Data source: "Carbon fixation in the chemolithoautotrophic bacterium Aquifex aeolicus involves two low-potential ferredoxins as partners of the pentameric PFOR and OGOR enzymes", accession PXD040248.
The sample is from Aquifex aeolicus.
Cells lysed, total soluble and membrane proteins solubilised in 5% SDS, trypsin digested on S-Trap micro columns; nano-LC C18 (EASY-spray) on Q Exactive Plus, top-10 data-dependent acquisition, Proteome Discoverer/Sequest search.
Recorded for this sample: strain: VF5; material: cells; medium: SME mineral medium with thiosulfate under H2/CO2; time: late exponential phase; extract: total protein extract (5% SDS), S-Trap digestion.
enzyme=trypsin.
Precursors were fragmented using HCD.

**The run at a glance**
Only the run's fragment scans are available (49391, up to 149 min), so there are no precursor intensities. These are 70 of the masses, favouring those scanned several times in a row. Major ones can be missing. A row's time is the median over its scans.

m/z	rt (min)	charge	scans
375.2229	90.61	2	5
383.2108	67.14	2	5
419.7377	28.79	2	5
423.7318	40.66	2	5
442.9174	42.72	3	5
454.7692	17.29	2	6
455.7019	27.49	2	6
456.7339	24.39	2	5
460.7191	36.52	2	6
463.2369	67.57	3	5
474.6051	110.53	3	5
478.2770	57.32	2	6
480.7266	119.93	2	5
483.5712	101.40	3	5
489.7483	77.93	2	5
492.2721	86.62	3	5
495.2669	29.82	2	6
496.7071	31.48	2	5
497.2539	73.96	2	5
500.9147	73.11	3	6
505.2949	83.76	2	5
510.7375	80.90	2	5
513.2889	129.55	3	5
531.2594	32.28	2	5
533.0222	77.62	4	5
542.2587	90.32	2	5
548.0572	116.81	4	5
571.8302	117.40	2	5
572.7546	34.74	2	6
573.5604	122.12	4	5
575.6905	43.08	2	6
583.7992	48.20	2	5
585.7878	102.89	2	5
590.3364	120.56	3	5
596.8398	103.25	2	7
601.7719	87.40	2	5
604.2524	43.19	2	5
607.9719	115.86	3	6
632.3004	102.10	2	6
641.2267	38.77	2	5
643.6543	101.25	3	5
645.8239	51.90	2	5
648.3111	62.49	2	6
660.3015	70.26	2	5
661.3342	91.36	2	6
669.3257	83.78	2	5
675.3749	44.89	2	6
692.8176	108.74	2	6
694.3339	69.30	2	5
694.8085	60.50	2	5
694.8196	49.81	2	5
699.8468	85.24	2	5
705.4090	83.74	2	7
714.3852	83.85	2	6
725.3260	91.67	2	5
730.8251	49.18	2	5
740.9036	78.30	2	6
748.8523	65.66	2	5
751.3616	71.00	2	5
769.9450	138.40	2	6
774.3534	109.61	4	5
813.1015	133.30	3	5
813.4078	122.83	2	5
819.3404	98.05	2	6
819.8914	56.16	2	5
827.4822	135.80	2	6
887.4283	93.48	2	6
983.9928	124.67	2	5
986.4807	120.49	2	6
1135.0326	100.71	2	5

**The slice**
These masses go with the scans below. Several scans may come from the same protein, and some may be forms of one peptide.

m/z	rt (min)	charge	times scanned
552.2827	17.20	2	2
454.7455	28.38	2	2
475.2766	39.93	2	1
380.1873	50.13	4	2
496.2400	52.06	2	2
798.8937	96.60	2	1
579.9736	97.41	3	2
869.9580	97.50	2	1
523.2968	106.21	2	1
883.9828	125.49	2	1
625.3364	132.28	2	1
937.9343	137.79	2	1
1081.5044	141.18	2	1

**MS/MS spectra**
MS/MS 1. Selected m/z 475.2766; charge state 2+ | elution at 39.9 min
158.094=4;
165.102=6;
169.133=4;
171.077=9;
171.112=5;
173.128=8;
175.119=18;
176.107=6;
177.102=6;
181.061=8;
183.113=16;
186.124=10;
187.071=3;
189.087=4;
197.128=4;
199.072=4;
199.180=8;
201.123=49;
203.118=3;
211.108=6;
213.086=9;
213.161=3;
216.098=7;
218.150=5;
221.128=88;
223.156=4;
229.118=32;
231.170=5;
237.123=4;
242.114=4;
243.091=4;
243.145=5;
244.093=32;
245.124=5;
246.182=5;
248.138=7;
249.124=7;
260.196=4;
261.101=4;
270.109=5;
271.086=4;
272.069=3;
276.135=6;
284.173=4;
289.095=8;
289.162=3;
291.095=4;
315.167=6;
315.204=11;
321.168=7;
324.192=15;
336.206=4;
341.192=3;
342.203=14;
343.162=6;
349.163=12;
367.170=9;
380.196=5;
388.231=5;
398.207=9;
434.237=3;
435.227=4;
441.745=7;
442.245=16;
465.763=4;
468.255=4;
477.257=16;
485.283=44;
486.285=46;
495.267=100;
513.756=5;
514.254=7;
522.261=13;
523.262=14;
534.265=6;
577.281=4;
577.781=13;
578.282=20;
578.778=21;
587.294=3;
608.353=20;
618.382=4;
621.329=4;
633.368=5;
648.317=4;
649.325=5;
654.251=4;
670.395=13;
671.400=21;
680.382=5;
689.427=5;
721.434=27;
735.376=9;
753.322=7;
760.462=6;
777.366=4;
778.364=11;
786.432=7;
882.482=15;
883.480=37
What each peak is:
  495.267 y5
  201.123 a2
  229.118 b2
  721.434 y7
  608.353 y6
  324.192 b3-H2O
  342.203 b3
  349.163 internal PGGH
  248.138 y5²⁺
  211.108 b2-H2O
  284.173 y2
  341.192 y3
Best candidate: EVLLPGGHK, very strong

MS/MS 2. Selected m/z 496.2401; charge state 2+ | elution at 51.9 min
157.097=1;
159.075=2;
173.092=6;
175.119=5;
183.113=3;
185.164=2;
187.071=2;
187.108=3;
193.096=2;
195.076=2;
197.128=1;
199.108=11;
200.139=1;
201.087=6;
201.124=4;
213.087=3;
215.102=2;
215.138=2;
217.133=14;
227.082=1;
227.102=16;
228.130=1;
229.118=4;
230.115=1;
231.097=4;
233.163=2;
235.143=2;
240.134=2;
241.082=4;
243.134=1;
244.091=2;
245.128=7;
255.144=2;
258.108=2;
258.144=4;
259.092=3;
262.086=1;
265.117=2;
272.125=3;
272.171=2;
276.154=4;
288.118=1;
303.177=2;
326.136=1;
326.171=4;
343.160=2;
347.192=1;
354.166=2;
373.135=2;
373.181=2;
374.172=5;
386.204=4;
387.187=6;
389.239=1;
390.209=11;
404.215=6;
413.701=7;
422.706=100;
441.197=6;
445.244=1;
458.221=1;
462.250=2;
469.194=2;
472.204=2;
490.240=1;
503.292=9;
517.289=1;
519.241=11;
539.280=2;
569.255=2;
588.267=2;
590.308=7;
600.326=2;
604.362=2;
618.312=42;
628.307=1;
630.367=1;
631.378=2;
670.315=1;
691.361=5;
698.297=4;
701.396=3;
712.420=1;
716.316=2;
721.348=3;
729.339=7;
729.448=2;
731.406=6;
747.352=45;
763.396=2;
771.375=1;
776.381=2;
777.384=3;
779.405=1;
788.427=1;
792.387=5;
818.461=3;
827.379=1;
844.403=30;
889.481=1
What each peak is:
  422.706 y7²⁺
  747.352 y6
  618.312 y5
  844.403 y7
  227.102 internal PE
  217.133 a2
  519.241 y4
  199.108 internal PE-CO
  729.339 y6-H2O
  245.128 b2
  413.701 y7-H2O²⁺
  404.215 y3
  441.197 internal PEVD
  387.187 y3-NH3
  374.172 b3
  326.171 internal PEV
  276.154 y2
  386.204 y3-H2O
  258.144 y2-H2O
  201.124 internal EV-CO
  698.297 internal PEVDQE
  229.118 internal EV
  187.108 internal VD-CO
  569.255 internal PEVDQ
  472.204 internal EVDQ
  588.267 b5
  244.091 internal DQ
  215.102 internal VD
  343.160 internal VDQ
  373.135 internal DQE
  258.108 internal QE
  827.379 y7-NH3
  230.115 internal QE-CO
Best candidate: FPEVDQEK, very strong

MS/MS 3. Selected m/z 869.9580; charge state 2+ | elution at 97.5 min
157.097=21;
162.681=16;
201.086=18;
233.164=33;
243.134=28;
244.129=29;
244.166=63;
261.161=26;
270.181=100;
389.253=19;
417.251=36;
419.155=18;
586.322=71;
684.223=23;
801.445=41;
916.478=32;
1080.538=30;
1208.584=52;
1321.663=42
What each peak is:
  270.181 b3
  586.322 y6
  244.166 y2
  1208.584 y11
  1321.663 y12
  801.445 y8
  417.251 b4
  233.164 internal LF-CO
  916.478 y9
  243.134 internal IE
  261.161 internal LF
  157.097 b2
  389.253 a4
Best candidate: GVLFIEYDSKPGSTPK at M+1, very strong

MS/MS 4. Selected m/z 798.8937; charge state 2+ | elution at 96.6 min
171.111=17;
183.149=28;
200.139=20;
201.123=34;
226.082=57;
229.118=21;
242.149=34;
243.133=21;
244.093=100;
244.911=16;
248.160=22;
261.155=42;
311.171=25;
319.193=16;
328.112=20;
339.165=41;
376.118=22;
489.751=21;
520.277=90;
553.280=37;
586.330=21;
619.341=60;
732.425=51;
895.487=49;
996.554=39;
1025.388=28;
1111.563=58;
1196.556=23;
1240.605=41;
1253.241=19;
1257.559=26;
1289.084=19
What each peak is:
  244.093 b2
  520.277 y5
  619.341 y6
  1111.563 y10
  226.082 b2-H2O
  732.425 y7
  895.487 y8
  1240.605 y11
  339.165 b3-H2O
  248.160 y2
  243.133 internal LE
Best candidate: ENLEDTYLVSNATK, very strong

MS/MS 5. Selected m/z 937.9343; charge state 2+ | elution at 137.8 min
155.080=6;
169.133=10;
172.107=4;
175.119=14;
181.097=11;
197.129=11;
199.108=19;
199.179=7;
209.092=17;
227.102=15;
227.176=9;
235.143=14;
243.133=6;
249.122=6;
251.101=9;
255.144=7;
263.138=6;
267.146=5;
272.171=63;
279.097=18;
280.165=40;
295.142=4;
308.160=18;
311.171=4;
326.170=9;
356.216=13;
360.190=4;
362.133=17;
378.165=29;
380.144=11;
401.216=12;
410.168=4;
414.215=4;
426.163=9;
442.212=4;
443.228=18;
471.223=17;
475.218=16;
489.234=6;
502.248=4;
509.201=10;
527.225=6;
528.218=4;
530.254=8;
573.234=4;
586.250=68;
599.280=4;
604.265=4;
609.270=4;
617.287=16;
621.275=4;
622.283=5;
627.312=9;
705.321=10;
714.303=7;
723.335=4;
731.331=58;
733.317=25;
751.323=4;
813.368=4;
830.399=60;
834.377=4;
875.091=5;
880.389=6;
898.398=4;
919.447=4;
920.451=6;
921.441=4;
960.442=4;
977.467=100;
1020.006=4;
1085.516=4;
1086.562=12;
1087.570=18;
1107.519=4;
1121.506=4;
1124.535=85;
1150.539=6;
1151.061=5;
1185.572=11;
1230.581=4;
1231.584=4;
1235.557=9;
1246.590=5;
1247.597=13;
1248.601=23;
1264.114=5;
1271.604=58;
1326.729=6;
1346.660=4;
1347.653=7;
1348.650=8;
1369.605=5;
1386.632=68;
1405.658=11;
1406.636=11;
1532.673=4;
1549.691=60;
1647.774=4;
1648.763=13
What each peak is:
  977.467 y8
  1124.535 y9
  1386.632 y11
  586.250 b5-H2O
  272.171 y2
  1549.691 y12
  830.399 y7
  1271.604 y10
  731.331 y6
  378.165 internal VYD
  733.317 b6-H2O
  199.108 a2
  308.160 b3-H2O
  279.097 internal YD
  471.223 b4-H2O
  209.092 b2-H2O
  617.287 y5
  475.218 internal PVYD
  227.102 b2
  235.143 internal VY-CO
  175.119 y1
  1648.763 y13
  401.216 y3
  197.129 internal PV
  169.133 internal PV-CO
  426.163 internal YDF
  326.170 b3
  251.101 internal YD-CO
  530.254 y4
  255.144 y2-NH3
  714.303 y6-NH3
  880.389 b7-H2O
  489.234 b4
  263.138 internal VY
  267.146 internal FF-CO
  622.283 internal PVYDF
  1369.605 y11-NH3
  360.190 internal PVY
  898.398 b7
  295.142 internal FF
  1532.673 y12-NH3
  813.368 y7-NH3
  573.234 internal YDFF
  410.168 internal DFF
  1107.519 y9-NH3
  751.323 b6
  723.335 a6
  442.212 internal FFF
  960.442 y8-NH3
  599.280 y5-H2O
  604.265 b5
Best candidate: EPVYDFFFVNSEEPR, very strong

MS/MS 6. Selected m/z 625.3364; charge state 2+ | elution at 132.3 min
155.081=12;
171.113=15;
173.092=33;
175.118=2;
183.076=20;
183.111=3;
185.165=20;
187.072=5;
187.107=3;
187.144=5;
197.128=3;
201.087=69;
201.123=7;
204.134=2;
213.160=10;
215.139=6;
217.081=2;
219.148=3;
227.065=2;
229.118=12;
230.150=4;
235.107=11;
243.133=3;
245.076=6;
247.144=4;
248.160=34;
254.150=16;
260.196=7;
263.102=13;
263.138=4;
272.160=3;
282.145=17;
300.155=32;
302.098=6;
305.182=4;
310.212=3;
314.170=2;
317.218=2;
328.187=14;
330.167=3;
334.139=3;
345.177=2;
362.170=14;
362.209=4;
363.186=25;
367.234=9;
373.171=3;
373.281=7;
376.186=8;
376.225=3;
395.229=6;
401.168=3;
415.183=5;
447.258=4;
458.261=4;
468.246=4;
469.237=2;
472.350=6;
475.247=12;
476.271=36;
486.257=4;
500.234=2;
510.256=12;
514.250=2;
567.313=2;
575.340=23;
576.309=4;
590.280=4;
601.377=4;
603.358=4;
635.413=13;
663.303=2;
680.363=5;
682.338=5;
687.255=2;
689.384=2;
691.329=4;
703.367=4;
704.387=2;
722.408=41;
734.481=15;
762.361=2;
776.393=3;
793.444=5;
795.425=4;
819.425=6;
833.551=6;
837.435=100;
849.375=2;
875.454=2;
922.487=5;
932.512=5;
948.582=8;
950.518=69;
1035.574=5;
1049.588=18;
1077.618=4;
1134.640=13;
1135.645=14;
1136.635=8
What each peak is:
  837.435 y7
  950.518 y8
  201.087 b2
  722.408 y6
  476.271 y4
  248.160 y2
  173.092 a2
  300.155 b3
  363.186 y3
  575.340 y5
  183.076 b2-H2O
  185.165 internal VI-CO
  1049.588 y9
  282.145 b3-H2O
  362.170 internal DFV
  328.187 internal VID
  263.102 internal DF
  229.118 internal ID
  510.256 b5-H2O
  235.107 internal DF-CO
  213.160 internal VI
  376.186 internal IDF
  201.123 internal ID-CO
  819.425 y7-H2O
  395.229 b4-H2O
  932.512 y8-H2O
  458.261 y4-H2O
  230.150 y2-H2O
  247.144 internal FV
  272.160 a3
  330.167 internal LDT
  219.148 internal FV-CO
  217.081 internal DT
  345.177 y3-H2O
Best candidate: EAVIDFVLDTK, very strong
Looks chimeric with: LGEDVVYVLIK (2+, m/z 624.37): b2 171.113, y2 260.196, y3 373.281, b4 415.183, y4 472.350, b5 514.250, y5 635.413, y6 734.481, y7 833.551, b8 875.454, y8 948.582, y9 1077.618, y10 1134.640

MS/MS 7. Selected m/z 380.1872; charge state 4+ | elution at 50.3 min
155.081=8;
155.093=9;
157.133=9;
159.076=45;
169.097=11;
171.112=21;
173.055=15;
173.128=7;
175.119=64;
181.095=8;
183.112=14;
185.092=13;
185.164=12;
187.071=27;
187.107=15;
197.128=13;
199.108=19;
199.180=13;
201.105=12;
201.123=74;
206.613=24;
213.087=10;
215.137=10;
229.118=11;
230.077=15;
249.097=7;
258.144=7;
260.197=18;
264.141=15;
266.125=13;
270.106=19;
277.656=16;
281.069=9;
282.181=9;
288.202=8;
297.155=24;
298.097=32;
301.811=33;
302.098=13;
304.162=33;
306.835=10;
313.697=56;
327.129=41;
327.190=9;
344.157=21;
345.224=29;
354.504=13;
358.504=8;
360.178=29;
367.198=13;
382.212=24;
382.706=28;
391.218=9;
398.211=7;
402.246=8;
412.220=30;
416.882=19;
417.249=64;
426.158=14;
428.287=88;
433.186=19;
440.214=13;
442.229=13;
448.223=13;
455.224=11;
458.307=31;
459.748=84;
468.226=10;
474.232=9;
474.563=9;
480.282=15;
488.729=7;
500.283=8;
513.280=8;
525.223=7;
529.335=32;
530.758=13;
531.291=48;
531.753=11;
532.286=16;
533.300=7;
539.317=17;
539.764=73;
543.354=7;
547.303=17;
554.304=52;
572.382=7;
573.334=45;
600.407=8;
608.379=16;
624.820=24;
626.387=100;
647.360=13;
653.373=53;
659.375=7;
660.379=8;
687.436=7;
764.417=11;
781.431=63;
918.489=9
What each peak is: none
Best candidate: no peptide assigned

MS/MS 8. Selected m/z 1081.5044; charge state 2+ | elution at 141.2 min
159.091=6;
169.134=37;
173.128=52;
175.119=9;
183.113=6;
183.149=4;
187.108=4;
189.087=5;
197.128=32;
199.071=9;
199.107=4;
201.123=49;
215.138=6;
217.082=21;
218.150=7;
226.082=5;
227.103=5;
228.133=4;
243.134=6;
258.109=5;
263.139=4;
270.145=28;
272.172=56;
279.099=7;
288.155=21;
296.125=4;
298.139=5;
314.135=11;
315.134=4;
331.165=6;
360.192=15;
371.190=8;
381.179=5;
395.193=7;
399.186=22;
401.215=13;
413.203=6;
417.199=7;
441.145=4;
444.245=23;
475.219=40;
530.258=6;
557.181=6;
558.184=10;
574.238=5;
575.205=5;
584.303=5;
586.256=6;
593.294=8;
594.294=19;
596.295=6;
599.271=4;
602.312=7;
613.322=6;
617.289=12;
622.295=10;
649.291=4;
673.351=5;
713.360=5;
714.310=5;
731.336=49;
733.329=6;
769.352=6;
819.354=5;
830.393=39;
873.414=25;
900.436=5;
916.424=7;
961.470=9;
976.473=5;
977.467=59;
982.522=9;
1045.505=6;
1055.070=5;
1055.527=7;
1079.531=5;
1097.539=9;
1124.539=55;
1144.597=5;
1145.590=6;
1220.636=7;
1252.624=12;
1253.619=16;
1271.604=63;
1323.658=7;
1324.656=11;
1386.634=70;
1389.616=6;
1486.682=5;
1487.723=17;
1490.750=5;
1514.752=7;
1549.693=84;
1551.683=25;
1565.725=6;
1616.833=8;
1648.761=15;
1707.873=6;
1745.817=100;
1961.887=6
Compared with scan 5, the neutral mass is about 287.14 Da heavier. Recurring here: scan 5's y6, y7, y8, y9, y10, y11, y12 and y13. Shifted by that mass: scan 5's b3 to 613.322 (b6 here).
What each peak is:
  1745.817 y14
  1549.693 y12
  1386.634 y11
  1271.604 y10
  977.467 y8
  272.172 y2
  1124.539 y9
  173.128 a2
  731.336 y6
  201.123 b2
  475.219 internal PVYD
  830.393 y7
  169.134 internal PV-CO
  197.128 internal PV
  270.145 b3-H2O
  873.414 y14²⁺
  399.186 b4-H2O
  217.082 internal SE
  288.155 b3
  1648.761 y13
  360.192 internal PVY
  401.215 y3
  617.289 y5
  314.135 internal SEP
  175.119 y1
  199.071 internal SE-H2O
  417.199 b4
  279.099 internal YD
  1961.887 y16
  613.322 b6
  530.258 y4
  413.203 internal SEPV
  183.113 b2-H2O
  769.352 internal PVYDFF
  714.310 y6-NH3
  189.087 internal SE-CO
  227.103 internal EP
  599.271 y5-H2O
  263.139 internal VY
  296.125 internal SEP-H2O
  199.107 internal EP-CO
Best candidate: SLSEPVYDFFFVNSEEPR, very strong

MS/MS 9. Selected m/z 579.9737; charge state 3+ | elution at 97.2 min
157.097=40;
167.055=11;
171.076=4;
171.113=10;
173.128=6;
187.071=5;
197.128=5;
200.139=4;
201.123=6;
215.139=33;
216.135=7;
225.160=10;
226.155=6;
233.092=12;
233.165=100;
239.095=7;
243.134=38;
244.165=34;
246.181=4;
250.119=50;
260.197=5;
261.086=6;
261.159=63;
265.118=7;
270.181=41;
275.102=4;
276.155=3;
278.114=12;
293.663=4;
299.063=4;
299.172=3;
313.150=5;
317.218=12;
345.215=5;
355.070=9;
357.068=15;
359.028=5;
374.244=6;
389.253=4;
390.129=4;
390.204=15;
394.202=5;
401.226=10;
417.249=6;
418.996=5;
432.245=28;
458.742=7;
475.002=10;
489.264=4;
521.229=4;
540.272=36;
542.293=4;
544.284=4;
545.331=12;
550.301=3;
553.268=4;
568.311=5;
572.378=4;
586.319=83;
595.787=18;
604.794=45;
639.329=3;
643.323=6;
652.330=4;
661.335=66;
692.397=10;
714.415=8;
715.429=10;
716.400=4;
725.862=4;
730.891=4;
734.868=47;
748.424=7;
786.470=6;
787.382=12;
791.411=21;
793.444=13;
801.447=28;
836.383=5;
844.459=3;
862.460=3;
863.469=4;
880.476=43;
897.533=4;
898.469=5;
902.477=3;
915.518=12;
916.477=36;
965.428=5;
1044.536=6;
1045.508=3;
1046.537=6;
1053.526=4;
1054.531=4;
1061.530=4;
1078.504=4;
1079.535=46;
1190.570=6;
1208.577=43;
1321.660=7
What each peak is:
  233.165 internal LF-CO
  586.319 y6
  661.335 y12²⁺
  261.159 internal LF
  734.868 y13²⁺
  1079.535 y10
  604.794 y11²⁺
  1208.577 y11
  270.181 b3
  157.097 b2
  243.134 internal IE
  916.477 y9
  540.272 y10²⁺
  244.165 y2
  215.139 internal IE-CO
  801.447 y8
  432.245 y4
  791.411 y14²⁺
  595.787 y11-H2O²⁺
  390.204 internal FIE
  401.226 y8²⁺
  714.415 y7
  216.135 internal SK
  1321.660 y12
  458.742 y9²⁺
  417.249 b4
  226.155 y2-H2O
  1190.570 y11-H2O
  374.244 internal LFI
  568.311 y6-H2O
  345.215 y3
  898.469 y9-H2O
  725.862 y13-H2O²⁺
  652.330 y12-H2O²⁺
  389.253 a4
  293.663 y6²⁺
  1061.530 y10-H2O
  553.268 internal FIEY
  489.264 y5
Best candidate: GVLFIEYDSKPGSTPK, very strong

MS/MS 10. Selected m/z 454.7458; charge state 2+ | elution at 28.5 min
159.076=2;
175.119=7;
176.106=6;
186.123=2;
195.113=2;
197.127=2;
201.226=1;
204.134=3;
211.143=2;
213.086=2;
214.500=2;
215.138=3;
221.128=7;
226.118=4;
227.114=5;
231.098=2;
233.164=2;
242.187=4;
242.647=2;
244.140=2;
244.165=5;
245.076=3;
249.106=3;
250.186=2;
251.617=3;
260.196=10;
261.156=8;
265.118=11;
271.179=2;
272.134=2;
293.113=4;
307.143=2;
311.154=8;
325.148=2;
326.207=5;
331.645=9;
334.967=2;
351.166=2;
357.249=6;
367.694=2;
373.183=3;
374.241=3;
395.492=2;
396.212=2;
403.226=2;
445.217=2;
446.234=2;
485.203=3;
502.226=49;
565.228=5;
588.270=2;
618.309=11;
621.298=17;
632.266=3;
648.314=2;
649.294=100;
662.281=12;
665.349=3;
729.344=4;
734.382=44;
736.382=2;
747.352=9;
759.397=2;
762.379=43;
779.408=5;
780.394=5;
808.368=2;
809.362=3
What each peak is:
  649.294 b5
  502.226 b4
  734.382 a6
  762.379 b6
  621.298 a5
  260.196 y2
  227.114 b2-NH3
  242.187 y2-H2O
  632.266 b5-NH3
  665.349 y5
  251.617 b4²⁺
  373.183 b3
  485.203 b4-NH3
  446.234 p-NH3²⁺
  325.148 b5²⁺
  244.140 b2
Best candidate: SREEFIK, strong

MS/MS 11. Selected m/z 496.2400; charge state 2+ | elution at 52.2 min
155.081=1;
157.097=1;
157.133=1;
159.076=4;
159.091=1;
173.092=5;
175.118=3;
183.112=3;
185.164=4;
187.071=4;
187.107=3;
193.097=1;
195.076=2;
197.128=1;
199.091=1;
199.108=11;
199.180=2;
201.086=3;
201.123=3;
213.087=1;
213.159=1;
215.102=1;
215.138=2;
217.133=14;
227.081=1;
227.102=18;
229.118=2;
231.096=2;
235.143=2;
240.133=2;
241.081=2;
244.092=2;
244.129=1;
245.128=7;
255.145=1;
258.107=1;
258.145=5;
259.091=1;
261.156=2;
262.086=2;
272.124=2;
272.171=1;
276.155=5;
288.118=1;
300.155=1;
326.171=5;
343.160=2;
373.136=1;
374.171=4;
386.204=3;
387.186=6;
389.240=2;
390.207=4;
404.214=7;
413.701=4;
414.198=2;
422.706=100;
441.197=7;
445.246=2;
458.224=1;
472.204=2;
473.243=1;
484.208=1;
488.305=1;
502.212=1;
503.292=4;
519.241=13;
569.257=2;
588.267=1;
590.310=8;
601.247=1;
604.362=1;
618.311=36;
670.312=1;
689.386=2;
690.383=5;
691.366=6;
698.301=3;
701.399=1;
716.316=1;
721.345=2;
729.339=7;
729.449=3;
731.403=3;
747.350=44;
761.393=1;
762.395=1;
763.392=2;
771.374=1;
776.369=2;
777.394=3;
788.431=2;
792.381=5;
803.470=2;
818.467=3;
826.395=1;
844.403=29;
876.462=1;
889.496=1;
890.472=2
The same precursor as scan 2 and at about the same time. Recurring here: scan 2's b5, y2, y3, y4, y5, y6, y7 and y7²⁺.
What each peak is:
  422.706 y7²⁺
  747.350 y6
  618.311 y5
  844.403 y7
  227.102 internal PE
  217.133 a2
  519.241 y4
  199.108 internal PE-CO
  404.214 y3
  245.128 b2
  729.339 y6-H2O
  441.197 internal PEVD
  387.186 y3-NH3
  258.145 y2-H2O
  326.171 internal PEV
  276.155 y2
  413.701 y7-H2O²⁺
  374.171 b3
  386.204 y3-H2O
  698.301 internal PEVDQE
  201.123 internal EV-CO
  187.107 internal VD-CO
  244.092 internal DQ
  569.257 internal PEVDQ
  229.118 internal EV
  472.204 internal EVDQ
  343.160 internal VDQ
  445.246 a4
  373.136 internal DQE
  473.243 b4
  215.102 internal VD
  588.267 b5
  258.107 internal QE
  826.395 y7-H2O
  502.212 y4-NH3
Best candidate: FPEVDQEK, very strong

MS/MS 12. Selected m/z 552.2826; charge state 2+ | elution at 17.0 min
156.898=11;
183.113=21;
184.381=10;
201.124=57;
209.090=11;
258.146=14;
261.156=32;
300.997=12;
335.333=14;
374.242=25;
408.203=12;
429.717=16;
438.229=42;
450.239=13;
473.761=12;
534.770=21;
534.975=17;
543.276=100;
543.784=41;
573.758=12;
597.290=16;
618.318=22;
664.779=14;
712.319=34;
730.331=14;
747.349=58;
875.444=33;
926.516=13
What each peak is:
  543.276 p-H2O²⁺
  747.349 y6
  201.124 a2
  438.229 y7²⁺
  712.319 b6-H2O
  875.444 y7
  261.156 y2
  374.242 y3
  618.318 y5
  597.290 b5-H2O
  429.717 y7-NH3²⁺
  258.146 internal KE
  730.331 b6
Best candidate: EVKEEDINK, very strong

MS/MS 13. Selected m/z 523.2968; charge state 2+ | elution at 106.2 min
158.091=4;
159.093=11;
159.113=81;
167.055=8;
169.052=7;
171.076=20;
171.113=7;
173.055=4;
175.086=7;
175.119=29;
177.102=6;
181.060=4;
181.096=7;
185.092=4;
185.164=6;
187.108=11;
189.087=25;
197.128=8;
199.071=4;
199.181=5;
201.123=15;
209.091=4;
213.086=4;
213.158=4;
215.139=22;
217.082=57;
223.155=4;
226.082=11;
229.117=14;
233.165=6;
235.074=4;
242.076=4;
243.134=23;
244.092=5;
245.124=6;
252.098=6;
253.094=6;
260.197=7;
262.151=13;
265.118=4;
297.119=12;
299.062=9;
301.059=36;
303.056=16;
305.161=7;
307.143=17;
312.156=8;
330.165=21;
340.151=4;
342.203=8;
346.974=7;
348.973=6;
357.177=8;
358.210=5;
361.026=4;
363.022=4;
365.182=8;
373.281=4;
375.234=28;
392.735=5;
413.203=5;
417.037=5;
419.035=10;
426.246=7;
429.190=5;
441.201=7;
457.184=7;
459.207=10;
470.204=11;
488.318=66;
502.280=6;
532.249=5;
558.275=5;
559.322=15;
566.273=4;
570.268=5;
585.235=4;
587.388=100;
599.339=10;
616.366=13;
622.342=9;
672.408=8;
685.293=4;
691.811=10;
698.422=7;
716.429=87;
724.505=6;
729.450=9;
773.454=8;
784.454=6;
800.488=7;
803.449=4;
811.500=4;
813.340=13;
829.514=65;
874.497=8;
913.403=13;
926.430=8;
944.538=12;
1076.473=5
What each peak is:
  587.388 y5
  716.429 y6
  488.318 y4
  829.514 y7
  217.082 b2
  175.119 y1
  375.234 y3
  189.087 a2
  243.134 internal LE
  215.139 internal LE-CO
  330.165 b3
  201.123 internal LS
  229.117 internal DL
  262.151 y2
  944.538 y8
  459.207 b4
  312.156 b3-H2O
  342.203 internal LEV
  698.422 y6-H2O
  441.201 b4-H2O
  185.164 internal VI-CO
  245.124 y2-NH3
  558.275 b5
  358.210 y3-NH3
  158.091 y1-NH3
  811.500 y7-H2O
  213.158 internal VI
  199.071 b2-H2O
Best candidate: TDLEVILSR, very strong

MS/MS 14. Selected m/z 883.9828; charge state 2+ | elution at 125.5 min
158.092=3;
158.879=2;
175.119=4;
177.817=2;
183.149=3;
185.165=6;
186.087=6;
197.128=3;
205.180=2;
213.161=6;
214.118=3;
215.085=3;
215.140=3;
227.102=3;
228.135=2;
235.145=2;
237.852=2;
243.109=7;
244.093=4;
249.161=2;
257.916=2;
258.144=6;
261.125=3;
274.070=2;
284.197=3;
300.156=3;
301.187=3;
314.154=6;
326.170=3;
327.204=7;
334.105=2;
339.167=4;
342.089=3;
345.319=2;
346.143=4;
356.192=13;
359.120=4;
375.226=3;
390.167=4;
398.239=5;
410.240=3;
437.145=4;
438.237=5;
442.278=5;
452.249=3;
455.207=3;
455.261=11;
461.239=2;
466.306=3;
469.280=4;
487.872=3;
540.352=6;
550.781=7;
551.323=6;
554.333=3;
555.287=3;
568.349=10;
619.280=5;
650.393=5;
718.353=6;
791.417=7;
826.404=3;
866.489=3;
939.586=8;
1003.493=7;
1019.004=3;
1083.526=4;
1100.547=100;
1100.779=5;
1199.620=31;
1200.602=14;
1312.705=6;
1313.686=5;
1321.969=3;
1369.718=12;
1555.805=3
What each peak is:
  1100.547 y9
  1199.620 y10
  356.192 internal LNQ
  1369.718 y12
  455.261 b5
  568.349 b6
  791.417 y6
  550.781 y9²⁺
  1003.493 y8
  327.204 b3
  243.109 internal NQ
  185.165 a2
  1312.705 y11
  551.323 b6-NH3
  186.087 internal NA
  213.161 b2
  540.352 a6
  438.237 b5-NH3
  650.393 b7-NH3
  398.239 b4
  175.119 y1
  1083.526 y9-NH3
  326.170 internal PDL
  158.092 y1-NH3
  214.118 internal VN
  197.128 internal VP
  228.135 internal LN
Best candidate: LVNAGIVPPDLNQNFR, very strong

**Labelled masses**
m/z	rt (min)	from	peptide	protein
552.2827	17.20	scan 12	EVKEEDINK	Methyltransferase regulatory domain-containing protein (O67177)
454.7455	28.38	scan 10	SREEFIK	Methyltransferase regulatory domain-containing protein (O67177)
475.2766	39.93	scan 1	EVLLPGGHK	Methyltransferase regulatory domain-containing protein (O67177)
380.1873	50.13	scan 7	unknown	-
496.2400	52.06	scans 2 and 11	FPEVDQEK	Methyltransferase regulatory domain-containing protein (O67177)
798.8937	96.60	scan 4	ENLEDTYLVSNATK	Methyltransferase regulatory domain-containing protein (O67177)
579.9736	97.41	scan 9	GVLFIEYDSKPGSTPK	Methyltransferase regulatory domain-containing protein (O67177)
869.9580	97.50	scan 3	GVLFIEYDSKPGSTPK at M+1	Methyltransferase regulatory domain-containing protein (O67177)
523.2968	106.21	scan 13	TDLEVILSR	Methyltransferase regulatory domain-containing protein (O67177)
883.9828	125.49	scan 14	LVNAGIVPPDLNQNFR	Methyltransferase regulatory domain-containing protein (O67177)
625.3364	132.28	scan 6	EAVIDFVLDTK	Methyltransferase regulatory domain-containing protein (O67177)
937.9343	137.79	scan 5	EPVYDFFFVNSEEPR	Methyltransferase regulatory domain-containing protein (O67177)
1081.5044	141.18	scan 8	SLSEPVYDFFFVNSEEPR	Methyltransferase regulatory domain-containing protein (O67177)

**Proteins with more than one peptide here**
- Scans 1, 2, 3, 4, 5, 6, 8, 9, 10, 11, 12, 13 and 14: 11 peptides of Methyltransferase regulatory domain-containing protein (aq_1085, O67177). These scans cover residues 18-33, 102-117, 138-146, 235-245, 254-261, 284-292, 294-311, 374-387, 422-428 and 438-446 of its 469 residues.